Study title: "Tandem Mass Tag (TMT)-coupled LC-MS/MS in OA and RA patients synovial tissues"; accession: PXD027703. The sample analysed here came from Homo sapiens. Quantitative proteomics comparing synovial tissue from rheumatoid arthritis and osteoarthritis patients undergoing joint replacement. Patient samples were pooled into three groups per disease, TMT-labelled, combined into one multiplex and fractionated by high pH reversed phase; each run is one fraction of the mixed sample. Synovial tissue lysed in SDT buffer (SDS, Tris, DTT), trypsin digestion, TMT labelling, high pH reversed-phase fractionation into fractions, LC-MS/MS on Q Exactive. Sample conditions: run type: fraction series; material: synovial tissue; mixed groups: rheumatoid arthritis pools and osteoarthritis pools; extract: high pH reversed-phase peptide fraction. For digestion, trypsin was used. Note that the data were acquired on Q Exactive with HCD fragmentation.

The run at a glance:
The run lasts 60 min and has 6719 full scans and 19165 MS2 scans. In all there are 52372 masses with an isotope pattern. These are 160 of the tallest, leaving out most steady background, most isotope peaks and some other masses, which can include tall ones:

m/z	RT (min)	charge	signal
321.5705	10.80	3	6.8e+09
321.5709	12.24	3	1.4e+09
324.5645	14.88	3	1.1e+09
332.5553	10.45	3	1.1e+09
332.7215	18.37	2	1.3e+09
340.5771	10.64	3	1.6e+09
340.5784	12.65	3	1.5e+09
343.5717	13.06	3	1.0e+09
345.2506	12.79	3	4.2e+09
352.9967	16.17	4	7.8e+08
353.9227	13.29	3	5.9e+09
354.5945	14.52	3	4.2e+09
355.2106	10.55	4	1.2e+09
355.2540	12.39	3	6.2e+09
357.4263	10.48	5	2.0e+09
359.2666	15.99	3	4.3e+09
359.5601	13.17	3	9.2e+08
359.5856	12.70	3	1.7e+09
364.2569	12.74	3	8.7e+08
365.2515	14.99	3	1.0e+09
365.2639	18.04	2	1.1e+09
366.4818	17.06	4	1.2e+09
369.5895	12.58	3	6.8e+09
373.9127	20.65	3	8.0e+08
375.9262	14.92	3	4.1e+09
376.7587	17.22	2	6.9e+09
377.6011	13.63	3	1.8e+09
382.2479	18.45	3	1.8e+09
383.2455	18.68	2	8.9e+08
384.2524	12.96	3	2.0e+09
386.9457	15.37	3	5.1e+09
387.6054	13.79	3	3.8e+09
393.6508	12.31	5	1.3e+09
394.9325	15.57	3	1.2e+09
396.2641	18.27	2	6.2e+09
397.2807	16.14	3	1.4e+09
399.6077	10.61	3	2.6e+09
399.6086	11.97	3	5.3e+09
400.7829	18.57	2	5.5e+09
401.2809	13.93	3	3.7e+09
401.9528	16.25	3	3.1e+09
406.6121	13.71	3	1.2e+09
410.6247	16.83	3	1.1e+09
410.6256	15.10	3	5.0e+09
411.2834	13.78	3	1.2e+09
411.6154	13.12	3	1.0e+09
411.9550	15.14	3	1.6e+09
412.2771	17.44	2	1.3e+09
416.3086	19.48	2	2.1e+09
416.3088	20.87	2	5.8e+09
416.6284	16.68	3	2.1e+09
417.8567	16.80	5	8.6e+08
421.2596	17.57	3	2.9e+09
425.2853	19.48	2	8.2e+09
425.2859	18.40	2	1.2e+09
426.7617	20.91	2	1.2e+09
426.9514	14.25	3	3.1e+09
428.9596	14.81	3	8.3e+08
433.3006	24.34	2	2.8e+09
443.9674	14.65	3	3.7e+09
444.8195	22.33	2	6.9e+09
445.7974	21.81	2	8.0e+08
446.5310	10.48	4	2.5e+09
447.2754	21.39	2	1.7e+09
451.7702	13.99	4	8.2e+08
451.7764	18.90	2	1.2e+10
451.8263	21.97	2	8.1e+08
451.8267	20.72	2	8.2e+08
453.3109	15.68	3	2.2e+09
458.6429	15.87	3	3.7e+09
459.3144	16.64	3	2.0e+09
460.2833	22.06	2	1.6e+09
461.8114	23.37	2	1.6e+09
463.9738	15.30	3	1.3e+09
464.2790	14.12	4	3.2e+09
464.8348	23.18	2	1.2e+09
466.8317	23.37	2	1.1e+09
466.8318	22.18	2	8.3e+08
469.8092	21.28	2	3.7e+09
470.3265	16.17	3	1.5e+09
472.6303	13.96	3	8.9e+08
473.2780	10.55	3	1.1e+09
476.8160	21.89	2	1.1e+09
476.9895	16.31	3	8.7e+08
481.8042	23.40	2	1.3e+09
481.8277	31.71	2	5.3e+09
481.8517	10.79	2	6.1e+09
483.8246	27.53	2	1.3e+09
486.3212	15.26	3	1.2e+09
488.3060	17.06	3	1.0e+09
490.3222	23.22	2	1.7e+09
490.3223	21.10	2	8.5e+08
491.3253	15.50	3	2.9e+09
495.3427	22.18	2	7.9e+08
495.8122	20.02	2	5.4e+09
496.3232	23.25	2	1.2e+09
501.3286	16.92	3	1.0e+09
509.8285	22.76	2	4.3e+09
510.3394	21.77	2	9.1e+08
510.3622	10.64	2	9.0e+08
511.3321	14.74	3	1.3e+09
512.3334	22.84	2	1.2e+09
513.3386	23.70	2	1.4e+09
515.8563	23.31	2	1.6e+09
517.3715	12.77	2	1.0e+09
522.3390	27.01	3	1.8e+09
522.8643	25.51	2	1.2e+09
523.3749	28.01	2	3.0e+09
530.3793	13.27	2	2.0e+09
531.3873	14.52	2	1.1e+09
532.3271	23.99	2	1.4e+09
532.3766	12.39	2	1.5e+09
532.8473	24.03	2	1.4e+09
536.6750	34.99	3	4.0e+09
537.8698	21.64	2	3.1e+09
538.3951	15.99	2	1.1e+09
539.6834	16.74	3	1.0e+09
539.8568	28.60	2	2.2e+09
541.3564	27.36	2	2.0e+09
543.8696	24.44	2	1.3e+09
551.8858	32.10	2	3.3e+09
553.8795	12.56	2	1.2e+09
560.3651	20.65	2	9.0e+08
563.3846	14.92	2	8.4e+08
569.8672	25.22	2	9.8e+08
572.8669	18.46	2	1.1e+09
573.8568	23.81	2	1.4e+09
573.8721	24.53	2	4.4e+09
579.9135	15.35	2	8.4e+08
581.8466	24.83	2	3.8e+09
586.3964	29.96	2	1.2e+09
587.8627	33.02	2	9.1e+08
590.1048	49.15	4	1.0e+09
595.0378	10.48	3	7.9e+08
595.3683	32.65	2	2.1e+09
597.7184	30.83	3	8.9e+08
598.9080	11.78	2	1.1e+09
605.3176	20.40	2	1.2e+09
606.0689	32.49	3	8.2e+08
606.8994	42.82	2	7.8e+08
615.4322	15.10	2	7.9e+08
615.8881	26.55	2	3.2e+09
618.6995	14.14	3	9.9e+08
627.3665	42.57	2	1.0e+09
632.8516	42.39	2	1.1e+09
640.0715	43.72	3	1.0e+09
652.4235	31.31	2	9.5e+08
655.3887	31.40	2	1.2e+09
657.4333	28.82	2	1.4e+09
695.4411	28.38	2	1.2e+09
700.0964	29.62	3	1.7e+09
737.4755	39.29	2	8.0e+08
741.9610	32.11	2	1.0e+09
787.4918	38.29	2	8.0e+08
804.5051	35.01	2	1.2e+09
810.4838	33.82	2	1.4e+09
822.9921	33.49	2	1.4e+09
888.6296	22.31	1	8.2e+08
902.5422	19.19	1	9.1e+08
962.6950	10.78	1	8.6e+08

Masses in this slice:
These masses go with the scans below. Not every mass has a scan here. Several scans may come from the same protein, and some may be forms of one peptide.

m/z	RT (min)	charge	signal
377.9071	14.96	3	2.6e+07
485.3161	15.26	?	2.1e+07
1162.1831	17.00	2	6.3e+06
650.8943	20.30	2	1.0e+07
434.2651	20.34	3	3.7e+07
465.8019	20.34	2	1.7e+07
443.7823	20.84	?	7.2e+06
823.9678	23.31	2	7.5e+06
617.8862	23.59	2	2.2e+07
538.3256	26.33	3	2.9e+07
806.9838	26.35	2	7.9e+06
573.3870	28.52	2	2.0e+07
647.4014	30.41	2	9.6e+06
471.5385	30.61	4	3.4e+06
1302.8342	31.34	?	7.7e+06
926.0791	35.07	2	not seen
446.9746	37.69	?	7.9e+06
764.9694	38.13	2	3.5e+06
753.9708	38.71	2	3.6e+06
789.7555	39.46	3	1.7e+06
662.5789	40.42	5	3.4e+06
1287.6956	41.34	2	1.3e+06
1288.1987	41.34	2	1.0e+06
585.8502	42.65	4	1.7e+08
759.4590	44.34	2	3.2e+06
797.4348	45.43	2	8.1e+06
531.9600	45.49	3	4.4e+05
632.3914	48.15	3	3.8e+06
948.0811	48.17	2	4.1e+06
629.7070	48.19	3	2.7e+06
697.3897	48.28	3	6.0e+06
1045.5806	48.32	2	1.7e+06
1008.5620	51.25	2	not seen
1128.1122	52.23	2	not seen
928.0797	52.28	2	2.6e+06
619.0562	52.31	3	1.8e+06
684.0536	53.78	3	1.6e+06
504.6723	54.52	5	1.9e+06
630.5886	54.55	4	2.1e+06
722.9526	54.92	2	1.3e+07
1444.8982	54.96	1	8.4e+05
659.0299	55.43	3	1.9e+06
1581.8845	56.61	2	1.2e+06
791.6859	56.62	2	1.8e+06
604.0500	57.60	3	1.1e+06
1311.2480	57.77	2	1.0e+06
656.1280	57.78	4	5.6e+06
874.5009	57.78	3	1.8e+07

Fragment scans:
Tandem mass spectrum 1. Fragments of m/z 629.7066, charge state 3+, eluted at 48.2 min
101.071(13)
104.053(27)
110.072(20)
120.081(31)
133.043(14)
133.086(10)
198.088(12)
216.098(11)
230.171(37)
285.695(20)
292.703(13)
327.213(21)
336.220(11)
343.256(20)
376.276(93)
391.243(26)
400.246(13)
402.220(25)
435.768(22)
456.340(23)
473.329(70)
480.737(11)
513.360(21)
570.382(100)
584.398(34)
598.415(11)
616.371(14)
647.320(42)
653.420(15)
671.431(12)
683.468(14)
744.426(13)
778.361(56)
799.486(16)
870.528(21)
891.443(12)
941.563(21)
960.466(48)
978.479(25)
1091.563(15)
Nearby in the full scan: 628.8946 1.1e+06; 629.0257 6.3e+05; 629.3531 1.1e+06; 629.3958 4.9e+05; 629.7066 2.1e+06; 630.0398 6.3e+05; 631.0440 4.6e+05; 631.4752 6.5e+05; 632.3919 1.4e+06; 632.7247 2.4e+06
Sequence: [TMT6plex]-GN[Deamidated]GTSMISLIIPPK[TMT6plex]
Estimated probability: 0.98
Assigned peaks: 376.276 [y1]; 473.329 [y2]; 570.382 [y3]; 285.695 [y3++]; 683.468 [y4]; 402.220 [b2]; 647.320 [b5]; 778.361 [b6]; 891.443 [b7]; 978.479 [b8]; 1091.563 [b9]; 960.466 [b8-H2O]; 104.053 [immonium M]; 230.171 [intact tag]

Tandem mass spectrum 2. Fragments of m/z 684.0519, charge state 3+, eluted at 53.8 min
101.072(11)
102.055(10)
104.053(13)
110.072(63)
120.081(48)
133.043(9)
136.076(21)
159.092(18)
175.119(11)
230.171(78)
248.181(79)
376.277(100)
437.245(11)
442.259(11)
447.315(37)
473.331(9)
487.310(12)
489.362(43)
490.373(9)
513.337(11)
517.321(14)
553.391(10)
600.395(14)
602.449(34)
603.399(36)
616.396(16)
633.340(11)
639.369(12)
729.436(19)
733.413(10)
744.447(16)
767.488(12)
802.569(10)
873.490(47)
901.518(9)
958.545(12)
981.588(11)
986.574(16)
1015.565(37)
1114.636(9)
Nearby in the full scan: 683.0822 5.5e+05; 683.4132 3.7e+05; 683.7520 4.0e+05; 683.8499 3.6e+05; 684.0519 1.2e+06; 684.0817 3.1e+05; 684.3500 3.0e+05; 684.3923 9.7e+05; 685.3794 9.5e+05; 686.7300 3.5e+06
Sequence: [TMT6plex]-SISVQELMGC[Carbamidomethyl]LGVAK[TMT6plex]
Estimated probability: 0.99
Assigned peaks: 376.277 [y1]; 447.315 [y2]; 603.399 [y4]; 517.321 [b3]; 744.447 [b5]; 873.490 [b6]; 986.574 [b7]; 101.072 [immonium Q]; 102.055 [immonium E]; 104.053 [immonium M]; 133.043 [immonium C(cam)]; 230.171 [intact tag]

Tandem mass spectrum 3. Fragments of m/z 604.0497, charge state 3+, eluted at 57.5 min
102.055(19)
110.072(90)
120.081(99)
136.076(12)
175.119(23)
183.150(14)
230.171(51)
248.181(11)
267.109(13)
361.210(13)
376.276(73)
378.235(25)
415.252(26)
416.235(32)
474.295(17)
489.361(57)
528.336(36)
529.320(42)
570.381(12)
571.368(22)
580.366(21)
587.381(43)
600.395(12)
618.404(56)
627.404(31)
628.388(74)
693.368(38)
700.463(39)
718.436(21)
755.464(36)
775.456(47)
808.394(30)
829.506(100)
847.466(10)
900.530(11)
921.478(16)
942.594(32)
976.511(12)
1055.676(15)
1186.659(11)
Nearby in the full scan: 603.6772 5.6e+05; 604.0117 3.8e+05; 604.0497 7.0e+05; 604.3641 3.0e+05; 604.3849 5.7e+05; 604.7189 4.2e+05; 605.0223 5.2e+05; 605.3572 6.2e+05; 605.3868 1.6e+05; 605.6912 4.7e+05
Sequence: [TMT6plex]-MLLLEILHEIK[TMT6plex]
Estimated probability: 0.99
Assigned peaks: 376.276 [y1]; 489.361 [y2]; 618.404 [y3]; 755.464 [y4]; 378.235 [y4++]; 361.210 [b1]; 474.295 [b2]; 587.381 [b3]; 700.463 [b4]; 829.506 [b5]; 942.594 [b6]; 1055.676 [b7]; 600.395 [y3-H2O]; 267.109 [internal HE]; 102.055 [immonium E]; 110.072 [immonium H]; 230.171 [intact tag]
Likely co-fragmented peptide: [TMT6plex]-ADIVFLLDGSINFR, charge 3, m/z 603.68; its peaks: 175.119 [y1]; 416.235 [b2]; 529.320 [b3]; 628.388 [b4]; 693.368 [y6]; 775.456 [b5]; 808.394 [y7]; 921.478 [y8]

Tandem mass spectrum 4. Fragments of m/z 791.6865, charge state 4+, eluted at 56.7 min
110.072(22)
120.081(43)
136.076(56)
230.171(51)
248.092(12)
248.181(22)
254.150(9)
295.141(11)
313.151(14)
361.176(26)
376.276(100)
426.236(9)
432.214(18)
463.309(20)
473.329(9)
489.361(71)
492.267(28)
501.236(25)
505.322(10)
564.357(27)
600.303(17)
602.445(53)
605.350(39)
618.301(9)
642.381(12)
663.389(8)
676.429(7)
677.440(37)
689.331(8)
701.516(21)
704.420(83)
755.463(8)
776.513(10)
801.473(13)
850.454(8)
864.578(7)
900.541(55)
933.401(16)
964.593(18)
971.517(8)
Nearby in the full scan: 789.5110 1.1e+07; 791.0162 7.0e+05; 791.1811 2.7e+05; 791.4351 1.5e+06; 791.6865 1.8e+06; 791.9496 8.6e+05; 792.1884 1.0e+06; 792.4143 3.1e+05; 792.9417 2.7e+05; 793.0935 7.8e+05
Sequence: [TMT6plex]-FDLVPVPTNLYGDFFTGDAYVILK[TMT6plex] picked at isotope +1
Estimated probability: 0.90
Assigned peaks: 376.276 [y1]; 489.361 [y2]; 602.445 [y3]; 701.516 [y4]; 864.578 [y5]; 492.267 [b2]; 605.350 [b3]; 704.420 [b4]; 801.473 [b5]; 900.541 [b6]; 676.429 [a4]; 295.141 [internal PTN-H2O]; 313.151 [internal PTN]; 426.236 [internal PTNL]; 120.081 [immonium F]; 136.076 [immonium Y]; 230.171 [intact tag]

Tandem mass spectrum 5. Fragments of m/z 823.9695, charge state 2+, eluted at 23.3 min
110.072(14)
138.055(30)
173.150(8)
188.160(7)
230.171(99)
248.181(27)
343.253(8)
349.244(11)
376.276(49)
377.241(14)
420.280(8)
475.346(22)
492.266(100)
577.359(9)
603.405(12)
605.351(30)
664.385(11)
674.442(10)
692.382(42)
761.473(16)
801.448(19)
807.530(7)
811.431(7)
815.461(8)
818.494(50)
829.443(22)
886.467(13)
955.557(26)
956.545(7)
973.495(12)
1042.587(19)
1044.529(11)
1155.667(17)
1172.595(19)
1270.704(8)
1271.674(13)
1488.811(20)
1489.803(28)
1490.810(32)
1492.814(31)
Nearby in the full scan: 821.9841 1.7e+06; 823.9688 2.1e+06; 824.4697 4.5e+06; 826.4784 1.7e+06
Sequence: no reliable match

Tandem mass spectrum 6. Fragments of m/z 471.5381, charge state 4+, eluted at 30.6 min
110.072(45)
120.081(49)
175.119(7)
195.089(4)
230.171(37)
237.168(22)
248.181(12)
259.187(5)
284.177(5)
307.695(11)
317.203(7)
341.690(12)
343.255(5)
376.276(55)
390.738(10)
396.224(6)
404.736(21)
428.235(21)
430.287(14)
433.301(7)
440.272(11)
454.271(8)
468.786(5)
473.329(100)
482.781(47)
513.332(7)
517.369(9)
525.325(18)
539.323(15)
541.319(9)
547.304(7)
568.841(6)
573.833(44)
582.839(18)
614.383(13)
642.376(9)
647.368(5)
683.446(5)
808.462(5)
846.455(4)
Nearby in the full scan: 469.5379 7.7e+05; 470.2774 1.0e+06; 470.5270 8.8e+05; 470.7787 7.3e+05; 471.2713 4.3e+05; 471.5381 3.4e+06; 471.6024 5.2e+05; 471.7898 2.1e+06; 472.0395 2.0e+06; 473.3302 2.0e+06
Sequence: [TMT6plex]-LRN[Deamidated]GHVGISFVPK[TMT6plex]
Estimated probability: 0.99
Assigned peaks: 376.276 [y1]; 473.329 [y2]; 237.168 [y2++]; 343.255 [b1]; 614.383 [b3]; 307.695 [b3++]; 808.462 [b5]; 404.736 [b5++]; 454.271 [b6++]; 482.781 [b7++]; 539.323 [b8++]; 582.839 [b9++]; 396.224 [b5-NH3++]; 573.833 [b9-H2O++]; 647.368 [b10-H2O++]; 195.089 [internal GH]; 110.072 [immonium H]; 120.081 [immonium F]; 230.171 [intact tag]

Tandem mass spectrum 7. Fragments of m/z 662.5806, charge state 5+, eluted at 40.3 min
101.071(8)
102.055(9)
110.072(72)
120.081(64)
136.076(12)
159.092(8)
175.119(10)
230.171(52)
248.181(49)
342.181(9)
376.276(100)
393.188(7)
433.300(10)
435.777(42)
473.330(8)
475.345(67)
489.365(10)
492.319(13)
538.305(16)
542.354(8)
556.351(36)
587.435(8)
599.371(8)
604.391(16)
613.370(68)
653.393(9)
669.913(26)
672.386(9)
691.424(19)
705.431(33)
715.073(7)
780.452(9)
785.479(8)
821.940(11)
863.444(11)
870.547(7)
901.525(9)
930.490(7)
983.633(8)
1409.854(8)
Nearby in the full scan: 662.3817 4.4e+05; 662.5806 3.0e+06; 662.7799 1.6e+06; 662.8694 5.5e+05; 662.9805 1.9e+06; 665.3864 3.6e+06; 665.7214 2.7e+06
Sequence: [TMT6plex]-K[TMT6plex]PADLQNLAPGTHPPFITFNSEVK[TMT6plex]
Estimated probability: 0.99
Assigned peaks: 376.276 [y1]; 475.345 [y2]; 604.391 [y3]; 691.424 [y4]; 587.435 [b1]; 870.547 [b4]; 435.777 [b4++]; 983.633 [b5]; 492.319 [b5++]; 556.351 [b6++]; 613.370 [b7++]; 669.913 [b8++]; 1409.854 [b9]; 705.431 [b9++]; 901.525 [b13++]; 715.073 [b16+++]; 342.181 [internal PPF]; 393.188 [internal PGTH]; 101.071 [immonium Q]; 102.055 [immonium E]; 110.072 [immonium H]; 120.081 [immonium F]; 230.171 [intact tag]

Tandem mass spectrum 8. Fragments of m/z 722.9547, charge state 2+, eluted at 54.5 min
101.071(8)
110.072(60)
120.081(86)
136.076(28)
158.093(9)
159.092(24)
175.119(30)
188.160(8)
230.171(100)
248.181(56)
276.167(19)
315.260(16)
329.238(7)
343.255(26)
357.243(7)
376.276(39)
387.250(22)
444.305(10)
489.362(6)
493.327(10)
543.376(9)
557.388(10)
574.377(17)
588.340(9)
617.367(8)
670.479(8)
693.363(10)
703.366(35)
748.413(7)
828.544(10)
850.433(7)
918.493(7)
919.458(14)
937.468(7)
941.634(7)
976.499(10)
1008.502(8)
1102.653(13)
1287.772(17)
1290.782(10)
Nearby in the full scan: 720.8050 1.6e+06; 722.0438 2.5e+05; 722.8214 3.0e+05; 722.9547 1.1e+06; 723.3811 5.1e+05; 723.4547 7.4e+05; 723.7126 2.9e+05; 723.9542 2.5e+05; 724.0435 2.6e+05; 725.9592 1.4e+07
Sequence: [TMT6plex]-ITLLSALVETR
Estimated probability: 0.99
Assigned peaks: 175.119 [y1]; 276.167 [y2]; 617.367 [y5]; 1102.653 [y10]; 343.255 [b1]; 444.305 [b2]; 557.388 [b3]; 670.479 [b4]; 828.544 [b6]; 941.634 [b7]; 158.093 [y1-NH3]; 315.260 [a1]; 230.171 [intact tag]
Likely co-fragmented peptide: [TMT6plex]-LMNDFSAALNNFQAVQR, charge 3, m/z 723.38; its peaks: 588.340 [b3]; 703.366 [b4]; 748.413 [y6]; 850.433 [b5]; 937.468 [b6]; 976.499 [y8]; 1008.502 [b7]

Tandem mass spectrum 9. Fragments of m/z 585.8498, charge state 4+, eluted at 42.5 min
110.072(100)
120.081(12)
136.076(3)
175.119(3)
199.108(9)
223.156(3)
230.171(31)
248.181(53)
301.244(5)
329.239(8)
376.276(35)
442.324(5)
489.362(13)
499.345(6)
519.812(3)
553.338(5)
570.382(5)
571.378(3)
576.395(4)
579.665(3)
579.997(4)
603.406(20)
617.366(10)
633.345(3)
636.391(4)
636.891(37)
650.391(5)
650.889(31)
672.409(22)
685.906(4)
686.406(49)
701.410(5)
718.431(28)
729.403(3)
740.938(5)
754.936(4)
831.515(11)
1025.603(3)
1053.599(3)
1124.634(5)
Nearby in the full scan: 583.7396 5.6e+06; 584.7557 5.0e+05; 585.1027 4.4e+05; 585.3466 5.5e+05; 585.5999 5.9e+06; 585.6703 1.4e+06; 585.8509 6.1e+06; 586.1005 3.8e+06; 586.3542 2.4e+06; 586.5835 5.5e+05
Sequence: no confident match

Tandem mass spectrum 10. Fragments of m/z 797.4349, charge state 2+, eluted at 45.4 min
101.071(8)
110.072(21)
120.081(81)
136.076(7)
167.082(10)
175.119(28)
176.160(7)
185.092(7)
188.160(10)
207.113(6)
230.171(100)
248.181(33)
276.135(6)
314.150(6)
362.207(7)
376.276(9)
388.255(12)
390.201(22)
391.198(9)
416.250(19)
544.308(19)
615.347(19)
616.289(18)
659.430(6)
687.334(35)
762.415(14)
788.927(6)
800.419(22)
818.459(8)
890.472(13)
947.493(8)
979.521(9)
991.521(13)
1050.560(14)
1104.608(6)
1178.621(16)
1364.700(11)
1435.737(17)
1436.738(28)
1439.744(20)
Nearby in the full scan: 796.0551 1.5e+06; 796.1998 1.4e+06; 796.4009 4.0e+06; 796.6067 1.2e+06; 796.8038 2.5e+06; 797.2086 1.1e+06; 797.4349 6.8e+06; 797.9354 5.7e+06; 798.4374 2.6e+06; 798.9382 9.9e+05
Sequence: [TMT6plex]-WQAFQTLVSER
Estimated probability: 0.99
Assigned peaks: 175.119 [y1]; 391.198 [y3]; 979.521 [y8]; 1050.560 [y9]; 1178.621 [y10]; 416.250 [b1]; 544.308 [b2]; 615.347 [b3]; 762.415 [b4]; 890.472 [b5]; 991.521 [b6]; 1104.608 [b7]; 388.255 [a1]; 788.927 [prec-NH3++]; 101.071 [immonium Q]; 120.081 [immonium F]; 230.171 [intact tag]

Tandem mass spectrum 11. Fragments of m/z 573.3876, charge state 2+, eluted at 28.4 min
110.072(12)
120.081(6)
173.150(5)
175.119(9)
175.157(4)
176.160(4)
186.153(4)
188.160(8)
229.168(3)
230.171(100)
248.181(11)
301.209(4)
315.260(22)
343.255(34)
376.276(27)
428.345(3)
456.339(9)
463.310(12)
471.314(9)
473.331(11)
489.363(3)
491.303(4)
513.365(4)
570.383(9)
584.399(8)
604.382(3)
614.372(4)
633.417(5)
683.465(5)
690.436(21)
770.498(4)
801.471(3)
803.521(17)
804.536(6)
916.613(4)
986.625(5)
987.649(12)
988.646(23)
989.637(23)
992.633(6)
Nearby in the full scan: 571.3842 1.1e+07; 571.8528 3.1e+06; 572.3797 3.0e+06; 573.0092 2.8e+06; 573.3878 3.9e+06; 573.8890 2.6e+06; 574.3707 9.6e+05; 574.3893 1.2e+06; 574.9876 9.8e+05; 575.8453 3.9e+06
Sequence: [TMT6plex]-LIGGISK[TMT6plex]
Estimated probability: 0.50
Lower-ranked matches: [TMT6plex]-ILGGLSK[TMT6plex], probability 0.50
The I/L forms fit the peaks equally well.
Assigned peaks (first sequence): 376.276 [y1]; 463.310 [y2]; 633.417 [y4]; 690.436 [y5]; 803.521 [y6]; 343.255 [b1]; 456.339 [b2]; 513.365 [b3]; 570.383 [b4]; 683.465 [b5]; 770.498 [b6]; 315.260 [a1]; 428.345 [a2]; 230.171 [intact tag]

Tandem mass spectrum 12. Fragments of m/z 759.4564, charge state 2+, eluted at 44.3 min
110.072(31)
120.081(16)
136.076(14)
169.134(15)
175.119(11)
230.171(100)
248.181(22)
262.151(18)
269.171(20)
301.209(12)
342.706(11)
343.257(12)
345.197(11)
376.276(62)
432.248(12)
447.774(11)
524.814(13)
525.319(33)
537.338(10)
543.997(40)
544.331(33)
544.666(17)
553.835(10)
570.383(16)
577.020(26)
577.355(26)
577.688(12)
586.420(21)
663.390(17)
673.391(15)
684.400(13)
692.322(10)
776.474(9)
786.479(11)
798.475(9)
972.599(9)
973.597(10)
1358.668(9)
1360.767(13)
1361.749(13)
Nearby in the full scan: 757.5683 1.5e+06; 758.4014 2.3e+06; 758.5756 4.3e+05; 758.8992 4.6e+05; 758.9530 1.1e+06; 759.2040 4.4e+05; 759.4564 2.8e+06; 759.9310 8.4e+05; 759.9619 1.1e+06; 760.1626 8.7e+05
Sequence: [TMT6plex]-AMLQLLQDK[TMT6plex]
Estimated probability: 0.85
Assigned peaks: 376.276 [y1]; 973.597 [y6]; 301.209 [b1]; 432.248 [b2]; 673.391 [b4]; 786.479 [b5]; 230.171 [intact tag]

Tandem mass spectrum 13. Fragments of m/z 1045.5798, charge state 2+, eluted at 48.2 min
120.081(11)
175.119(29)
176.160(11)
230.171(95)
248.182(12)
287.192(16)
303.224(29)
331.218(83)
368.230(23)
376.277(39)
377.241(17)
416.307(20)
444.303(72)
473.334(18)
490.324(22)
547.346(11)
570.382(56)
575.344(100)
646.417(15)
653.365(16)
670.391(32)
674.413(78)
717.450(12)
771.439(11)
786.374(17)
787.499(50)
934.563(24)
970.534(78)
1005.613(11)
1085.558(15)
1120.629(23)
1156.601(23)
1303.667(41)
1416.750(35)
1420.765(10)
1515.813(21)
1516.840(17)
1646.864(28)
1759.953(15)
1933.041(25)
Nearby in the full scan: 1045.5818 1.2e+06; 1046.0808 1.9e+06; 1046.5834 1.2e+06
Sequence: [TMT6plex]-TIMVLFADQATPTSPIR
Estimated probability: 0.99
Assigned peaks: 175.119 [y1]; 670.391 [y6]; 771.439 [y7]; 970.534 [y9]; 1085.558 [y10]; 1156.601 [y11]; 1303.667 [y12]; 1416.750 [y13]; 1515.813 [y14]; 1646.864 [y15]; 1759.953 [y16]; 331.218 [b1]; 444.303 [b2]; 575.344 [b3]; 674.413 [b4]; 787.499 [b5]; 934.563 [b6]; 1005.613 [b7]; 1120.629 [b8]; 1420.765 [b11]; 368.230 [y3-NH3]; 653.365 [y6-NH3]; 303.224 [a1]; 416.307 [a2]; 547.346 [a3]; 646.417 [a4]; 120.081 [immonium F]; 230.171 [intact tag]

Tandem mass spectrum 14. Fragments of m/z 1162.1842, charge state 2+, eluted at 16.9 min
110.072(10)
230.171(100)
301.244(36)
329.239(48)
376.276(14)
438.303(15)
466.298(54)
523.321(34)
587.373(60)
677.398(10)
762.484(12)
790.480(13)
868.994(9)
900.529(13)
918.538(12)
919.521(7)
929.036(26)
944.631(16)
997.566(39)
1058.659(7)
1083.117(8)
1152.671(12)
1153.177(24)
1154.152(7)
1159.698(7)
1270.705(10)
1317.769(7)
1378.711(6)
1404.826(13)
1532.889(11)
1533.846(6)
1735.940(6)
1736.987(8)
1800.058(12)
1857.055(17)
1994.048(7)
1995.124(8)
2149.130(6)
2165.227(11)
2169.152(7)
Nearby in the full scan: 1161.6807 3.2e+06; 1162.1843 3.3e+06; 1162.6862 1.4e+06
Sequence: [TMT6plex]-VHGPGIQSGTTNK[TMT6plex]PNK[TMT6plex] picked at isotope +1
Estimated probability: 0.99
Assigned peaks: 376.276 [y1]; 587.373 [y3]; 944.631 [y4]; 1404.826 [y9]; 1532.889 [y10]; 1800.058 [y13]; 900.529 [y13++]; 1857.055 [y14]; 929.036 [y14++]; 997.566 [y15++]; 329.239 [b1]; 466.298 [b2]; 523.321 [b3]; 677.398 [b5]; 790.480 [b6]; 918.538 [b7]; 301.244 [a1]; 438.303 [a2]; 762.484 [a6]; 1152.671 [prec-H2O++]; 1153.177 [prec-NH3++]; 110.072 [immonium H]; 230.171 [intact tag]

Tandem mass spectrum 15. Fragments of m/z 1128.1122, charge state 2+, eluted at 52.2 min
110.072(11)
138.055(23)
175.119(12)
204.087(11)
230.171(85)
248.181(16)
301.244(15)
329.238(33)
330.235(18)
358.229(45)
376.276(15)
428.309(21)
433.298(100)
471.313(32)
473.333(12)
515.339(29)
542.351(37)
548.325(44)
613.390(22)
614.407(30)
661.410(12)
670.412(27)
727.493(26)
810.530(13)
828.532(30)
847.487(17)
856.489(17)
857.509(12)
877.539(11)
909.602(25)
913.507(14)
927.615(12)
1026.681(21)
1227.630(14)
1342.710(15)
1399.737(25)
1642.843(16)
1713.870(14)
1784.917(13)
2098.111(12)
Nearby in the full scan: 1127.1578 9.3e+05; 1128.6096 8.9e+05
Sequence: [TMT6plex]-QLAAGWGPC[Carbamidomethyl]EVLLSNALAR
Estimated probability: 0.99
Assigned peaks: 175.119 [y1]; 1342.710 [y12]; 1399.737 [y13]; 1642.843 [y15]; 1713.870 [y16]; 1784.917 [y17]; 358.229 [b1]; 471.313 [b2]; 542.351 [b3]; 613.390 [b4]; 670.412 [b5]; 856.489 [b6]; 913.507 [b7]; 330.235 [a1]; 230.171 [intact tag]

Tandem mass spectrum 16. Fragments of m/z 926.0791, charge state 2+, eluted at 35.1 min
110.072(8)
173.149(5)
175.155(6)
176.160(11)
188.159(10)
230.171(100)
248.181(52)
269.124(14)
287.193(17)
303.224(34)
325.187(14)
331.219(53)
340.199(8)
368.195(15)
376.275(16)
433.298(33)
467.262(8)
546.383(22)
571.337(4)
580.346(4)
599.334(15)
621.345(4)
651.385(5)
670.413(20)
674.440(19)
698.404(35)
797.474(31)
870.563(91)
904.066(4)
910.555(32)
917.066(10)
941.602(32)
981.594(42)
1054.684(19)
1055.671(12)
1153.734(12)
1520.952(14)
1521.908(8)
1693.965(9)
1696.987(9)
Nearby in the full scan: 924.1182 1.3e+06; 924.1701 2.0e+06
Sequence: [TMT6plex]-TPNGVVLAPVQLGK[TMT6plex]
Estimated probability: 0.99
Assigned peaks: 376.275 [y1]; 433.298 [y2]; 546.383 [y3]; 674.440 [y4]; 870.563 [y6]; 941.602 [y7]; 1054.684 [y8]; 1520.952 [y13]; 331.219 [b1]; 599.334 [b4]; 698.404 [b5]; 797.474 [b6]; 910.555 [b7]; 981.594 [b8]; 303.224 [a1]; 571.337 [a4]; 670.413 [a5]; 917.066 [prec-H2O++]; 269.124 [internal PNG]; 325.187 [internal PVQ]; 368.195 [internal PNGV]; 467.262 [internal PNGVV]; 580.346 [internal PNGVVL]; 230.171 [intact tag]

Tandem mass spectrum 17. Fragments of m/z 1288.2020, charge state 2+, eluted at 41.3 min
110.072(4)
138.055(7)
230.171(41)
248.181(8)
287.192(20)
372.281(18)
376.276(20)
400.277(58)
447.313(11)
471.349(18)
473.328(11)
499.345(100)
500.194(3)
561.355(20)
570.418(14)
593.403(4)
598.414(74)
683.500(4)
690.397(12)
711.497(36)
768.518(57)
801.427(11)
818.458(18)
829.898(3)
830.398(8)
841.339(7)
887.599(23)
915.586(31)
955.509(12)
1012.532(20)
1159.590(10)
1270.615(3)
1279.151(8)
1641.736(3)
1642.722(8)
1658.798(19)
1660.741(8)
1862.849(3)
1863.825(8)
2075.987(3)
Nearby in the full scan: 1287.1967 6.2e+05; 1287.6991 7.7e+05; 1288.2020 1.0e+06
Sequence: [TMT6plex]-GLVVLGFPC[Carbamidomethyl]NQFGHQENAK[TMT6plex] picked at isotope +2
Estimated probability: 0.90
Assigned peaks: 376.276 [y1]; 447.313 [y2]; 561.355 [y3]; 690.397 [y4]; 818.458 [y5]; 955.509 [y6]; 1012.532 [y7]; 1658.798 [y12]; 829.898 [y12++]; 287.192 [b1]; 400.277 [b2]; 499.345 [b3]; 598.414 [b4]; 711.497 [b5]; 768.518 [b6]; 915.586 [b7]; 801.427 [y5-NH3]; 372.281 [a2]; 471.349 [a3]; 570.418 [a4]; 683.500 [a5]; 500.194 [internal PC[Carbamidomethyl]NQ]; 110.072 [immonium H]; 230.171 [intact tag]; 830.398 [y12++ M+1]

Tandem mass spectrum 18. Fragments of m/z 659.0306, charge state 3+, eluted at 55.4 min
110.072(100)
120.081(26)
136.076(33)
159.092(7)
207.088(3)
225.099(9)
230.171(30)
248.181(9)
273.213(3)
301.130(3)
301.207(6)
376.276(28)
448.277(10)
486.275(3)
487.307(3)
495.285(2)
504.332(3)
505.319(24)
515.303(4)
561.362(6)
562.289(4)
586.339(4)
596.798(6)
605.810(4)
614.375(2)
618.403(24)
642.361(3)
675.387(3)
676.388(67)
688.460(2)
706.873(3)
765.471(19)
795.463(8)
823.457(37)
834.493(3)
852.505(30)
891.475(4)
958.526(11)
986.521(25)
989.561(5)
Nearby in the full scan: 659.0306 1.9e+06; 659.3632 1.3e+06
Sequence: [TMT6plex]-AFLDFYHSFLEK[TMT6plex]
Estimated probability: 0.99
Assigned peaks: 376.276 [y1]; 505.319 [y2]; 618.403 [y3]; 765.471 [y4]; 852.505 [y5]; 989.561 [y6]; 495.285 [y6++]; 301.207 [b1]; 448.277 [b2]; 561.362 [b3]; 676.388 [b4]; 823.457 [b5]; 986.521 [b6]; 562.289 [b7++]; 605.810 [b8++]; 487.307 [y2-H2O]; 834.493 [y5-H2O]; 273.213 [a1]; 795.463 [a5]; 958.526 [a6]; 207.088 [internal HS-H2O]; 225.099 [internal HS]; 301.130 [internal YH]; 110.072 [immonium H]; 120.081 [immonium F]; 136.076 [immonium Y]; 230.171 [intact tag]

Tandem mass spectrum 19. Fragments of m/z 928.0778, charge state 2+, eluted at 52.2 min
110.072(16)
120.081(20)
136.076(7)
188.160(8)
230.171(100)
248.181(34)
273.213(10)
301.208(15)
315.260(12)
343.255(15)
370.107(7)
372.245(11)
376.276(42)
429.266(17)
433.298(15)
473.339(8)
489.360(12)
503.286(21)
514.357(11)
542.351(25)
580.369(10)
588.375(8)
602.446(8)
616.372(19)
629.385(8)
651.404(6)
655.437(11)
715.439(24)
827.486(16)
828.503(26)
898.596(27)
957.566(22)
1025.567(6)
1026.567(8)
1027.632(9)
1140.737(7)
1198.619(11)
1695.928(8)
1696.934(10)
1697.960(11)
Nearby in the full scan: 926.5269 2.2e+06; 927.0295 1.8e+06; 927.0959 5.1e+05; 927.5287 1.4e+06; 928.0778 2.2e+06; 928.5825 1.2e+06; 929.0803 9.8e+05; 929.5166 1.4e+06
Sequence: [TMT6plex]-IC[Carbamidomethyl]IVIEPAQLLK[TMT6plex]
Estimated probability: 0.99
Assigned peaks: 376.276 [y1]; 489.360 [y2]; 602.446 [y3]; 898.596 [y6]; 1027.632 [y7]; 343.255 [b1]; 503.286 [b2]; 616.372 [b3]; 715.439 [b4]; 957.566 [b6]; 315.260 [a1]; 588.375 [a3]; 230.171 [intact tag]

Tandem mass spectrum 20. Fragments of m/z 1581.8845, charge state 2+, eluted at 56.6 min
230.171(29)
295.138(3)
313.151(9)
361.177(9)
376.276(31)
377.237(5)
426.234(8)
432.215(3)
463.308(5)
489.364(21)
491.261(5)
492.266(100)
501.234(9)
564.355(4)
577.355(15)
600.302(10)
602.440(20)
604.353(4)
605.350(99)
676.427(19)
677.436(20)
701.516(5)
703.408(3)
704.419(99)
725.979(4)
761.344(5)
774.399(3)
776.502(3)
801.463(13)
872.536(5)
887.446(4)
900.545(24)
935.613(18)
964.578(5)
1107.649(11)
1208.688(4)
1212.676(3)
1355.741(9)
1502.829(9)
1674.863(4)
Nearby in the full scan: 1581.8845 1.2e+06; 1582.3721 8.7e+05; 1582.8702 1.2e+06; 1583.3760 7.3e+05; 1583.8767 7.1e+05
Sequence: [TMT6plex]-FDLVPVPTNLYGDFFTGDAYVILK[TMT6plex]
Estimated probability: 0.90
Assigned peaks: 376.276 [y1]; 489.364 [y2]; 602.440 [y3]; 701.516 [y4]; 935.613 [y6]; 1107.649 [y8]; 1208.688 [y9]; 1502.829 [y11]; 1674.863 [y13]; 377.237 [b1]; 492.266 [b2]; 605.350 [b3]; 704.419 [b4]; 801.463 [b5]; 900.545 [b6]; 1212.676 [b9]; 577.355 [a3]; 295.138 [internal PTN-H2O]; 313.151 [internal PTN]; 426.234 [internal PTNL]; 230.171 [intact tag]

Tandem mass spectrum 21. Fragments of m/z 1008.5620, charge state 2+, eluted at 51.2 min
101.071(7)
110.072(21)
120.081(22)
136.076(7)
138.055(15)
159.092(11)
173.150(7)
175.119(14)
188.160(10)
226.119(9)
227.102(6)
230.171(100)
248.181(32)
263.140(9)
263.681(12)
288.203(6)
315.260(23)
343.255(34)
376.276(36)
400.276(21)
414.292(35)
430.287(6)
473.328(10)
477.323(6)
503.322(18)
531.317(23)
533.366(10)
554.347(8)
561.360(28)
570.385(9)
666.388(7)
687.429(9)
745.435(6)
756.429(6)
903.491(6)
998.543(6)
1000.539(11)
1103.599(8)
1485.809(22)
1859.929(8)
Sequence: [TMT6plex]-LGMPQFLSPEAQSLLR
Estimated probability: 0.99
Assigned peaks: 175.119 [y1]; 288.203 [y2]; 1000.539 [y9]; 1485.809 [y13]; 343.255 [b1]; 400.276 [b2]; 531.317 [b3]; 756.429 [b5]; 903.491 [b6]; 315.260 [a1]; 503.322 [a3]; 101.071 [immonium Q]; 120.081 [immonium F]; 230.171 [intact tag]

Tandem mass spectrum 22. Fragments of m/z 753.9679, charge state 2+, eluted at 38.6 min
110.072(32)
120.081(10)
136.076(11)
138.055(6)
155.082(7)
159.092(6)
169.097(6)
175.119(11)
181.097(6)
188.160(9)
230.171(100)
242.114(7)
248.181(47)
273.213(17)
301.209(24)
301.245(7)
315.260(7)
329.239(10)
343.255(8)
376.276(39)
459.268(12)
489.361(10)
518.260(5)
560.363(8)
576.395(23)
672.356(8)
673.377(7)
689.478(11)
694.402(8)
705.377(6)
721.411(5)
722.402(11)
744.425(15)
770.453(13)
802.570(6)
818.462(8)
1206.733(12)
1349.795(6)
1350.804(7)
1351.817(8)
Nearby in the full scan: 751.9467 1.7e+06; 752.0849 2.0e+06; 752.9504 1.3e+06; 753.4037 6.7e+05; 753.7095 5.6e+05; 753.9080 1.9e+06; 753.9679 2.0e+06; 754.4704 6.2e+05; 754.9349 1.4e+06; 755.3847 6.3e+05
Sequence: [TMT6plex]-APGSYLISIK[TMT6plex]
Estimated probability: 0.99
Assigned peaks: 376.276 [y1]; 489.361 [y2]; 576.395 [y3]; 689.478 [y4]; 802.570 [y5]; 1206.733 [y9]; 301.209 [b1]; 705.377 [b5]; 818.462 [b6]; 273.213 [a1]; 242.114 [internal PGS]; 518.260 [internal PGSYL]; 136.076 [immonium Y]; 230.171 [intact tag]

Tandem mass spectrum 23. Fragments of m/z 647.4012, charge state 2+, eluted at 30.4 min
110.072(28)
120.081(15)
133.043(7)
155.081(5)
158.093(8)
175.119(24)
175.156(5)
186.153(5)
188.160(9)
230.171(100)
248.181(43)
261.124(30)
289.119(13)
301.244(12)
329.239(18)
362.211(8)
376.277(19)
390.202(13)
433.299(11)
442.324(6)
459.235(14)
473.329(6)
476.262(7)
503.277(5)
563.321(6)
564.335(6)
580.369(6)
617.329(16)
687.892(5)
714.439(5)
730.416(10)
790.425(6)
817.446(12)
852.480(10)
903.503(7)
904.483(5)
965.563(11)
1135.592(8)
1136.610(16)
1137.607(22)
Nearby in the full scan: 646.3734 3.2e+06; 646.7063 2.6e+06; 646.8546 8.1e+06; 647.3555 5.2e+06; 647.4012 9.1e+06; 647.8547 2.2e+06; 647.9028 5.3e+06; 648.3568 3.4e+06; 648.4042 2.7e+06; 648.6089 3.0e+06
Sequence: [TMT6plex]-VLGSGAFGK[TMT6plex]
Estimated probability: 0.99
Assigned peaks: 376.277 [y1]; 433.299 [y2]; 580.369 [y3]; 852.480 [y7]; 965.563 [y8]; 329.239 [b1]; 442.324 [b2]; 714.439 [b6]; 301.244 [a1]; 120.081 [immonium F]; 230.171 [intact tag]

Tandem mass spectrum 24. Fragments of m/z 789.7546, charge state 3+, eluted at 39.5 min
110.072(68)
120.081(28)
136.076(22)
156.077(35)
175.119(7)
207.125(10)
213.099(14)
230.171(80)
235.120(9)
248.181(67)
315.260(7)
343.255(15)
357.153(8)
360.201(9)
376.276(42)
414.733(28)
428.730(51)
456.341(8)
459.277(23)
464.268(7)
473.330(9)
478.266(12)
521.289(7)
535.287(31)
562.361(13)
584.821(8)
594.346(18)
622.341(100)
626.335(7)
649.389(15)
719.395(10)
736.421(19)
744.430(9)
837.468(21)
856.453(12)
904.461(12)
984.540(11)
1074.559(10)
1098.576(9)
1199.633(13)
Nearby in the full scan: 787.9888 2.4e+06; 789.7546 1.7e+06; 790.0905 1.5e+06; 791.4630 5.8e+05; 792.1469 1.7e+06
Sequence: [TMT6plex]-TAGYPHVNVTNFTSSWK[TMT6plex]
Estimated probability: 0.99
Assigned peaks: 376.276 [y1]; 562.361 [y2]; 649.389 [y3]; 736.421 [y4]; 837.468 [y5]; 984.540 [y6]; 1098.576 [y7]; 1199.633 [y8]; 459.277 [b3]; 622.341 [b4]; 719.395 [b5]; 856.453 [b6]; 428.730 [b6++]; 478.266 [b7++]; 535.287 [b8++]; 584.821 [b9++]; 360.201 [y4-NH3++]; 626.335 [b10-H2O++]; 594.346 [a4]; 207.125 [internal PH-CO]; 235.120 [internal PH]; 110.072 [immonium H]; 120.081 [immonium F]; 136.076 [immonium Y]; 230.171 [intact tag]

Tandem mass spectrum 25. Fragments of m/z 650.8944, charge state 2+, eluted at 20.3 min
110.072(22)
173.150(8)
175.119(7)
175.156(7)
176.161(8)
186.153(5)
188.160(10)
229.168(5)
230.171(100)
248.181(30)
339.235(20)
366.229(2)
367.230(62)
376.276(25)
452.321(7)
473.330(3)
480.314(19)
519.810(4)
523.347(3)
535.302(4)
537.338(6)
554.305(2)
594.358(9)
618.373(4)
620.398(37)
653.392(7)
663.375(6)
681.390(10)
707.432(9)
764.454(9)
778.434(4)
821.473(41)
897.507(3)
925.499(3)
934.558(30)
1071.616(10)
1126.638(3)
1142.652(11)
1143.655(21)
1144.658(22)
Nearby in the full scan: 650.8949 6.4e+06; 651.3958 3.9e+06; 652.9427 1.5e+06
Sequence: [TMT6plex]-HIGGSPFK[TMT6plex]
Estimated probability: 0.99
Assigned peaks: 376.276 [y1]; 523.347 [y2]; 620.398 [y3]; 707.432 [y4]; 764.454 [y5]; 821.473 [y6]; 934.558 [y7]; 367.230 [b1]; 480.314 [b2]; 537.338 [b3]; 594.358 [b4]; 681.390 [b5]; 663.375 [b5-H2O]; 339.235 [a1]; 452.321 [a2]; 653.392 [a5]; 110.072 [immonium H]; 230.171 [intact tag]

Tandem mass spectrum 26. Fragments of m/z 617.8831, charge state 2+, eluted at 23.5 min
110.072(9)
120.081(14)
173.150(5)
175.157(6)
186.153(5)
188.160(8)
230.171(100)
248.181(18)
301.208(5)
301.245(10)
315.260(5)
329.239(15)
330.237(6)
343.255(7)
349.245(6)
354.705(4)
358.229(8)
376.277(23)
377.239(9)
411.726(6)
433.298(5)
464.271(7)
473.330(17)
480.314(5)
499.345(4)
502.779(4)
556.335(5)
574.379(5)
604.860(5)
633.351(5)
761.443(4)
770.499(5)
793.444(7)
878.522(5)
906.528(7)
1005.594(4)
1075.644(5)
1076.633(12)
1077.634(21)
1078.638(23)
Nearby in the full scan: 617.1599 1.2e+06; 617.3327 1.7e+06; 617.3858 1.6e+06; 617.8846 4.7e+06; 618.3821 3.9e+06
Sequence: [TMT6plex]-VIGSC[Carbamidomethyl]IK[TMT6plex]
Estimated probability: 0.70
Lower-ranked matches: [TMT6plex]-FSPVTPK[TMT6plex] picked at isotope +1, probability 0.10; [TMT6plex]-VIQTMGK[TMT6plex], probability 0.10
The fragments do not clearly separate these candidates.
Assigned peaks (first sequence): 376.277 [y1]; 793.444 [y5]; 906.528 [y6]; 329.239 [b1]; 499.345 [b3]; 301.245 [a1]; 230.171 [intact tag]

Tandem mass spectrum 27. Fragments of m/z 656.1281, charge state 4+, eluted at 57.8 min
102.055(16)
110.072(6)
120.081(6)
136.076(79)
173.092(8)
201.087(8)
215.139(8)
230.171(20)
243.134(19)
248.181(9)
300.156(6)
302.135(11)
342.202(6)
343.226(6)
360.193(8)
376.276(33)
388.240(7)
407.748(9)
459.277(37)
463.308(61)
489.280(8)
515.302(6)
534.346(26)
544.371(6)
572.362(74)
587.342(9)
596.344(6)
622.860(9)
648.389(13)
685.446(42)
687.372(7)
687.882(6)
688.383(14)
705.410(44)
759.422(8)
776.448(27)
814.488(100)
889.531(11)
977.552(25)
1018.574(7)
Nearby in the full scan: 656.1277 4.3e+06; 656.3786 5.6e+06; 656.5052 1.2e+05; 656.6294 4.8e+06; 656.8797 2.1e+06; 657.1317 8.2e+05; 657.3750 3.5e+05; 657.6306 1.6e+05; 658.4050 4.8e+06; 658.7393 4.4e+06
Sequence: [TMT6plex]-SAAILEYLTAEVLELAGNASK[TMT6plex]
Estimated probability: 0.99
Assigned peaks: 376.276 [y1]; 463.308 [y2]; 534.346 [y3]; 648.389 [y4]; 705.410 [y5]; 776.448 [y6]; 889.531 [y7]; 1018.574 [y8]; 388.240 [b2]; 459.277 [b3]; 572.362 [b4]; 685.446 [b5]; 814.488 [b6]; 977.552 [b7]; 688.383 [y5-NH3]; 759.422 [y6-NH3]; 173.092 [internal TA]; 201.087 [internal AE]; 215.139 [internal LT]; 243.134 [internal LE]; 300.156 [internal AEV]; 302.135 [internal TAE]; 342.202 [internal EVL]; 102.055 [immonium E]; 136.076 [immonium Y]; 230.171 [intact tag]

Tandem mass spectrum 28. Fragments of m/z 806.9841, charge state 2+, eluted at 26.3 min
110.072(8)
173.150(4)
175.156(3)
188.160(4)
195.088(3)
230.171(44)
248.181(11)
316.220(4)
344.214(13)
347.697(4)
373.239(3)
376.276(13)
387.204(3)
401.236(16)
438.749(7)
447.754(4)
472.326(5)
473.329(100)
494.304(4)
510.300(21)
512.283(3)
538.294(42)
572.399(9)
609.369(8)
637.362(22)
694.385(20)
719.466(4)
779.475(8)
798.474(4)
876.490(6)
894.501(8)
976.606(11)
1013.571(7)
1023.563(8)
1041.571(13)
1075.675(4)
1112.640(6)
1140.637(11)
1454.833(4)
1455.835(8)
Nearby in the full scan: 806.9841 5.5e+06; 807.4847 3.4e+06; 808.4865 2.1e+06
Compared with scan 6, the neutral mass is about 270.17 Da lighter. The peaks in common include scan 6's y1 and y2. Shifted by that mass, divided by the ion's charge: scan 6's b3 to 344.214 (b1 here), b5 to 538.294 (b3 here), b7++ to 347.697 (b5++ here), b9++ to 447.754 (b7++ here).
Sequence: [TMT6plex]-NGHVGISFVPK[TMT6plex]
Estimated probability: 0.99
Assigned peaks: 376.276 [y1]; 473.329 [y2]; 572.399 [y3]; 719.466 [y4]; 976.606 [y7]; 1075.675 [y8]; 344.214 [b1]; 401.236 [b2]; 538.294 [b3]; 637.362 [b4]; 694.385 [b5]; 347.697 [b5++]; 894.501 [b7]; 447.754 [b7++]; 1041.571 [b8]; 1140.637 [b9]; 876.490 [b7-H2O]; 438.749 [b7-H2O++]; 1023.563 [b8-H2O]; 512.283 [b8-H2O++]; 316.220 [a1]; 373.239 [a2]; 510.300 [a3]; 609.369 [a4]; 1013.571 [a8]; 1112.640 [a9]; 798.474 [prec-NH3++]; 195.088 [internal GH]; 110.072 [immonium H]; 230.171 [intact tag]

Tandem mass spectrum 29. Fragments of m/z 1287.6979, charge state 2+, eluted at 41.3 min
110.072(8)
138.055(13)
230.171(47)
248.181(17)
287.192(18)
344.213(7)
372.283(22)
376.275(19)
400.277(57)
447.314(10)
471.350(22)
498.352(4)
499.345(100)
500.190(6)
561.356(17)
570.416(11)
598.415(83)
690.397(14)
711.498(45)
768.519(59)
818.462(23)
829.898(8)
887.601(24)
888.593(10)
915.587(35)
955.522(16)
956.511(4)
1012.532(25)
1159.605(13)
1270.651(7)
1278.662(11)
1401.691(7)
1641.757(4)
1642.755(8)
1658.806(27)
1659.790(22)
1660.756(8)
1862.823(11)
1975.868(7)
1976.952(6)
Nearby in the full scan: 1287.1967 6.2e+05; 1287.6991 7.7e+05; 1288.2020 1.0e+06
Sequence: [TMT6plex]-GLVVLGFPC[Carbamidomethyl]NQFGHQENAK[TMT6plex] picked at isotope +1
Estimated probability: 0.99
Assigned peaks: 376.275 [y1]; 447.314 [y2]; 561.356 [y3]; 690.397 [y4]; 818.462 [y5]; 955.522 [y6]; 1012.532 [y7]; 1159.605 [y8]; 1658.806 [y12]; 829.898 [y12++]; 287.192 [b1]; 400.277 [b2]; 499.345 [b3]; 598.415 [b4]; 711.498 [b5]; 768.519 [b6]; 915.587 [b7]; 1270.651 [y9-NH3]; 1641.757 [y12-NH3]; 372.283 [a2]; 471.350 [a3]; 570.416 [a4]; 500.190 [internal PC[Carbamidomethyl]NQ]; 110.072 [immonium H]; 230.171 [intact tag]; 1642.755 [y12-NH3 M+1]

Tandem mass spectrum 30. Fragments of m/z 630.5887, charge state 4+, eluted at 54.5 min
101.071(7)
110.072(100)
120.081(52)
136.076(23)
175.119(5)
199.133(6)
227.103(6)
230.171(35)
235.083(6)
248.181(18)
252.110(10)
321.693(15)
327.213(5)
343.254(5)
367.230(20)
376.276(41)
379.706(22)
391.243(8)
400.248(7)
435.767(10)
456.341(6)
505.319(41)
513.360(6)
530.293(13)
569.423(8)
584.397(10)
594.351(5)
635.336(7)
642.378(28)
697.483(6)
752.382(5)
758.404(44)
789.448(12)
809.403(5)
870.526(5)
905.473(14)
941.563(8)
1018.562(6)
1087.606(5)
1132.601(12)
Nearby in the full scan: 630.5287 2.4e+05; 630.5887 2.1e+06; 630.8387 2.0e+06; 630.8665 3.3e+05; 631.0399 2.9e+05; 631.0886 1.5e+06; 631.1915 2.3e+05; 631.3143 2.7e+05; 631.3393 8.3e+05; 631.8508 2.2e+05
Sequence: [TMT6plex]-HYLDFINHYANLFHEK[TMT6plex]
Estimated probability: 0.99
Assigned peaks: 376.276 [y1]; 505.319 [y2]; 642.378 [y3]; 321.693 [y3++]; 789.448 [y4]; 1087.606 [y7]; 367.230 [b1]; 530.293 [b2]; 758.404 [b4]; 379.706 [b4++]; 905.473 [b5]; 1018.562 [b6]; 1132.601 [b7]; 635.336 [b8++]; 752.382 [b10++]; 809.403 [b11++]; 252.110 [internal NH]; 110.072 [immonium H]; 120.081 [immonium F]; 136.076 [immonium Y]; 230.171 [intact tag]

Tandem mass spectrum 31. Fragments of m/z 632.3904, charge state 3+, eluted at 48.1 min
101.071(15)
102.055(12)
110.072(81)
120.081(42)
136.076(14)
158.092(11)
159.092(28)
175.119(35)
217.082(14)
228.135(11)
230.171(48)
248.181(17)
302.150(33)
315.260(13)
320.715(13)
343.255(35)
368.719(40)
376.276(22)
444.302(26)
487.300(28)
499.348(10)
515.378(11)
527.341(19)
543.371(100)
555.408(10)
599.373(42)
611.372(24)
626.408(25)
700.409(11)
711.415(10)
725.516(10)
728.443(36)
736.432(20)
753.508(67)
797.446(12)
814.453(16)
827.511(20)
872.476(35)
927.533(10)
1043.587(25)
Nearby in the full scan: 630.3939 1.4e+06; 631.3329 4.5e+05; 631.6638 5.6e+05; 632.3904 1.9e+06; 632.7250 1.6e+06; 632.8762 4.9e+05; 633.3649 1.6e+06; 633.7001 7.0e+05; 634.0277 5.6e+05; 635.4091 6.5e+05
Sequence: [TMT6plex]-ITVPLVSEVQIAQLR
Estimated probability: 0.99
Assigned peaks: 175.119 [y1]; 487.300 [y4]; 728.443 [y6]; 827.511 [y7]; 1043.587 [y9]; 343.255 [b1]; 444.302 [b2]; 543.371 [b3]; 753.508 [b5]; 158.092 [y1-NH3]; 711.415 [y6-NH3]; 315.260 [a1]; 515.378 [a3]; 725.516 [a5]; 101.071 [immonium Q]; 102.055 [immonium E]; 230.171 [intact tag]
Likely co-fragmented peptide: [TMT6plex]-SPLVMDVLNIQGVQR, charge 3, m/z 633.36; its peaks: 527.341 [b3]; 626.408 [b4]; 700.409 [y6]; 814.453 [y7]; 872.476 [b6]; 927.533 [y8]

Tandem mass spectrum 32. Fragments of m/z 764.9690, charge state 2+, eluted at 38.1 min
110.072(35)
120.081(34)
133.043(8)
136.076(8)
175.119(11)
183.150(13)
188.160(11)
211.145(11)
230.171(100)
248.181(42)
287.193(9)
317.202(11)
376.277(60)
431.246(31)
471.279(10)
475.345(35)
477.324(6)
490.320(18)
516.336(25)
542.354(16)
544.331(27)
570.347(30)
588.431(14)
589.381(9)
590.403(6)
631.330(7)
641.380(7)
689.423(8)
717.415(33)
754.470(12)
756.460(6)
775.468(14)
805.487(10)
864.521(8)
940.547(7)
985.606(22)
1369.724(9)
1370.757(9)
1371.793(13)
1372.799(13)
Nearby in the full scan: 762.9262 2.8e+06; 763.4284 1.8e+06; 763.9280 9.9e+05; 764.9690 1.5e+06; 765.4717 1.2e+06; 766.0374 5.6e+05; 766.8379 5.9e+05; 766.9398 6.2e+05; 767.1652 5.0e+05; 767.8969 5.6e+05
Sequence: [TMT6plex]-SNLPIWVNK[TMT6plex]
Estimated probability: 0.99
Assigned peaks: 376.277 [y1]; 490.320 [y2]; 775.468 [y4]; 985.606 [y6]; 317.202 [b1]; 431.246 [b2]; 544.331 [b3]; 641.380 [b4]; 754.470 [b5]; 940.547 [b6]; 516.336 [a3]; 756.460 [prec-NH3++]; 230.171 [intact tag]

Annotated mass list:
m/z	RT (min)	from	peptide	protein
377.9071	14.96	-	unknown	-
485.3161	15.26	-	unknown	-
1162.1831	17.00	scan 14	[TMT6plex]-VHGPGIQSGTTNK[TMT6plex]PNK[TMT6plex] picked at isotope +1	FLNA
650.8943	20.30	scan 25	[TMT6plex]-HIGGSPFK[TMT6plex]	FLNA
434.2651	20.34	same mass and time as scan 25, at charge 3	[TMT6plex]-HIGGSPFK[TMT6plex]	FLNA
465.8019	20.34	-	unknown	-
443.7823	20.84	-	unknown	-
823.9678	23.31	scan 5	unknown	-
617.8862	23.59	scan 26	[TMT6plex]-VIGSC[Carbamidomethyl]IK[TMT6plex] (uncertain)	ACTR3 (or a close relative), if the peptide is right
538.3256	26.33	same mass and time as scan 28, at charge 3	[TMT6plex]-NGHVGISFVPK[TMT6plex]	FLNA
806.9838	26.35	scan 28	[TMT6plex]-NGHVGISFVPK[TMT6plex]	FLNA
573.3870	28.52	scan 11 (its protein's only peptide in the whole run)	[TMT6plex]-LIGGISK[TMT6plex] (I or L uncertain)	MFSD10 (or a close relative) (rests on one peptide)
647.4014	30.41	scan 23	[TMT6plex]-VLGSGAFGK[TMT6plex]	PDGFRA (or a close relative)
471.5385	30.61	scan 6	[TMT6plex]-LRN[Deamidated]GHVGISFVPK[TMT6plex]	FLNA
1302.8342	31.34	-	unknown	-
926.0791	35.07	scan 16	[TMT6plex]-TPNGVVLAPVQLGK[TMT6plex]	DYNC1H1
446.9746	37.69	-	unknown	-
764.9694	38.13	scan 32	[TMT6plex]-SNLPIWVNK[TMT6plex]	DYNC1H1
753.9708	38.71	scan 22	[TMT6plex]-APGSYLISIK[TMT6plex]	FLNA
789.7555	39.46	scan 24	[TMT6plex]-TAGYPHVNVTNFTSSWK[TMT6plex]	SPTB
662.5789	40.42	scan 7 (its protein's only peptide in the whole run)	[TMT6plex]-K[TMT6plex]PADLQNLAPGTHPPFITFNSEVK[TMT6plex]	CLIC4 (rests on one peptide)
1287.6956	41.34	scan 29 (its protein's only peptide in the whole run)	[TMT6plex]-GLVVLGFPC[Carbamidomethyl]NQFGHQENAK[TMT6plex] picked at isotope +1	GPX1 (rests on one peptide)
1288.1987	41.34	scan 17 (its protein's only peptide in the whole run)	[TMT6plex]-GLVVLGFPC[Carbamidomethyl]NQFGHQENAK[TMT6plex] picked at isotope +2	GPX1 (rests on one peptide)
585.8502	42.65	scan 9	unknown	-
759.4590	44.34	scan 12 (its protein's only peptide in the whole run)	[TMT6plex]-AMLQLLQDK[TMT6plex]	MX1 (rests on one peptide)
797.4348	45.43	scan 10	[TMT6plex]-WQAFQTLVSER	SPTB
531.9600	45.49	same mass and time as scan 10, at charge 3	[TMT6plex]-WQAFQTLVSER	SPTB
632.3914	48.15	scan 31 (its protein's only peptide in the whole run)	[TMT6plex]-ITVPLVSEVQIAQLR	ESYT2 (rests on one peptide)
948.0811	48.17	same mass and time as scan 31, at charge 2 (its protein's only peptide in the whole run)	[TMT6plex]-ITVPLVSEVQIAQLR	ESYT2 (rests on one peptide)
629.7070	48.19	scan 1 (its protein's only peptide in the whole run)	[TMT6plex]-GN[Deamidated]GTSMISLIIPPK[TMT6plex]	ETF1 (rests on one peptide)
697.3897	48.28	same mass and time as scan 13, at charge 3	[TMT6plex]-TIMVLFADQATPTSPIR	FLNA
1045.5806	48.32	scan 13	[TMT6plex]-TIMVLFADQATPTSPIR	FLNA
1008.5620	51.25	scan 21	[TMT6plex]-LGMPQFLSPEAQSLLR	RPS6KA3
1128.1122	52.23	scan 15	[TMT6plex]-QLAAGWGPC[Carbamidomethyl]EVLLSNALAR	MAN2B1
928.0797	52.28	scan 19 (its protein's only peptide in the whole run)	[TMT6plex]-IC[Carbamidomethyl]IVIEPAQLLK[TMT6plex]	TNS3 (rests on one peptide)
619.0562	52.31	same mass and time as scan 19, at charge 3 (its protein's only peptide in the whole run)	[TMT6plex]-IC[Carbamidomethyl]IVIEPAQLLK[TMT6plex]	TNS3 (rests on one peptide)
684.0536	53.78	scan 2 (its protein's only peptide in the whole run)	[TMT6plex]-SISVQELMGC[Carbamidomethyl]LGVAK[TMT6plex]	SMOC2 (rests on one peptide)
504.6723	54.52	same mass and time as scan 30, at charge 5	[TMT6plex]-HYLDFINHYANLFHEK[TMT6plex]	DYNC1H1
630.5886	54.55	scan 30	[TMT6plex]-HYLDFINHYANLFHEK[TMT6plex]	DYNC1H1
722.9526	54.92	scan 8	[TMT6plex]-ITLLSALVETR	SERPINA3
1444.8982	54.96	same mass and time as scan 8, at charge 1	[TMT6plex]-ITLLSALVETR	SERPINA3
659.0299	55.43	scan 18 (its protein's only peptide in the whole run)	[TMT6plex]-AFLDFYHSFLEK[TMT6plex]	ARHGEF1 (rests on one peptide)
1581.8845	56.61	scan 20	[TMT6plex]-FDLVPVPTNLYGDFFTGDAYVILK[TMT6plex]	GSN
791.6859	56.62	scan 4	[TMT6plex]-FDLVPVPTNLYGDFFTGDAYVILK[TMT6plex] picked at isotope +1	GSN
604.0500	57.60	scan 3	[TMT6plex]-MLLLEILHEIK[TMT6plex]	ERO1A
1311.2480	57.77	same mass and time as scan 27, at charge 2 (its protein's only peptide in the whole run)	[TMT6plex]-SAAILEYLTAEVLELAGNASK[TMT6plex]	H2AZ1 (or a close relative) (rests on one peptide)
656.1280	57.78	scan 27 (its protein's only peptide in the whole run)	[TMT6plex]-SAAILEYLTAEVLELAGNASK[TMT6plex]	H2AZ1 (or a close relative) (rests on one peptide)
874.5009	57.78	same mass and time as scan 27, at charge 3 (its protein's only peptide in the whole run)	[TMT6plex]-SAAILEYLTAEVLELAGNASK[TMT6plex]	H2AZ1 (or a close relative) (rests on one peptide)

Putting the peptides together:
- Scans 6, 13, 14, 22, 25 and 28: 6 peptides of Filamin-A (FLNA, P21333). These scans cover residues 847-863, 1360-1375, 2002-2014, 2491-2500 and 2506-2513 of its 2647 residues.
- Scans 10 and 24: 2 peptides of Spectrin beta chain, erythrocytic (SPTB, P11277). These scans cover residues 187-203 and 936-946 of its 2137 residues.
- Scans 16, 30 and 32: 3 peptides of Cytoplasmic dynein 1 heavy chain 1 (DYNC1H1, Q14204). These scans cover residues 894-902, 2644-2657 and 3175-3190 of its 4646 residues.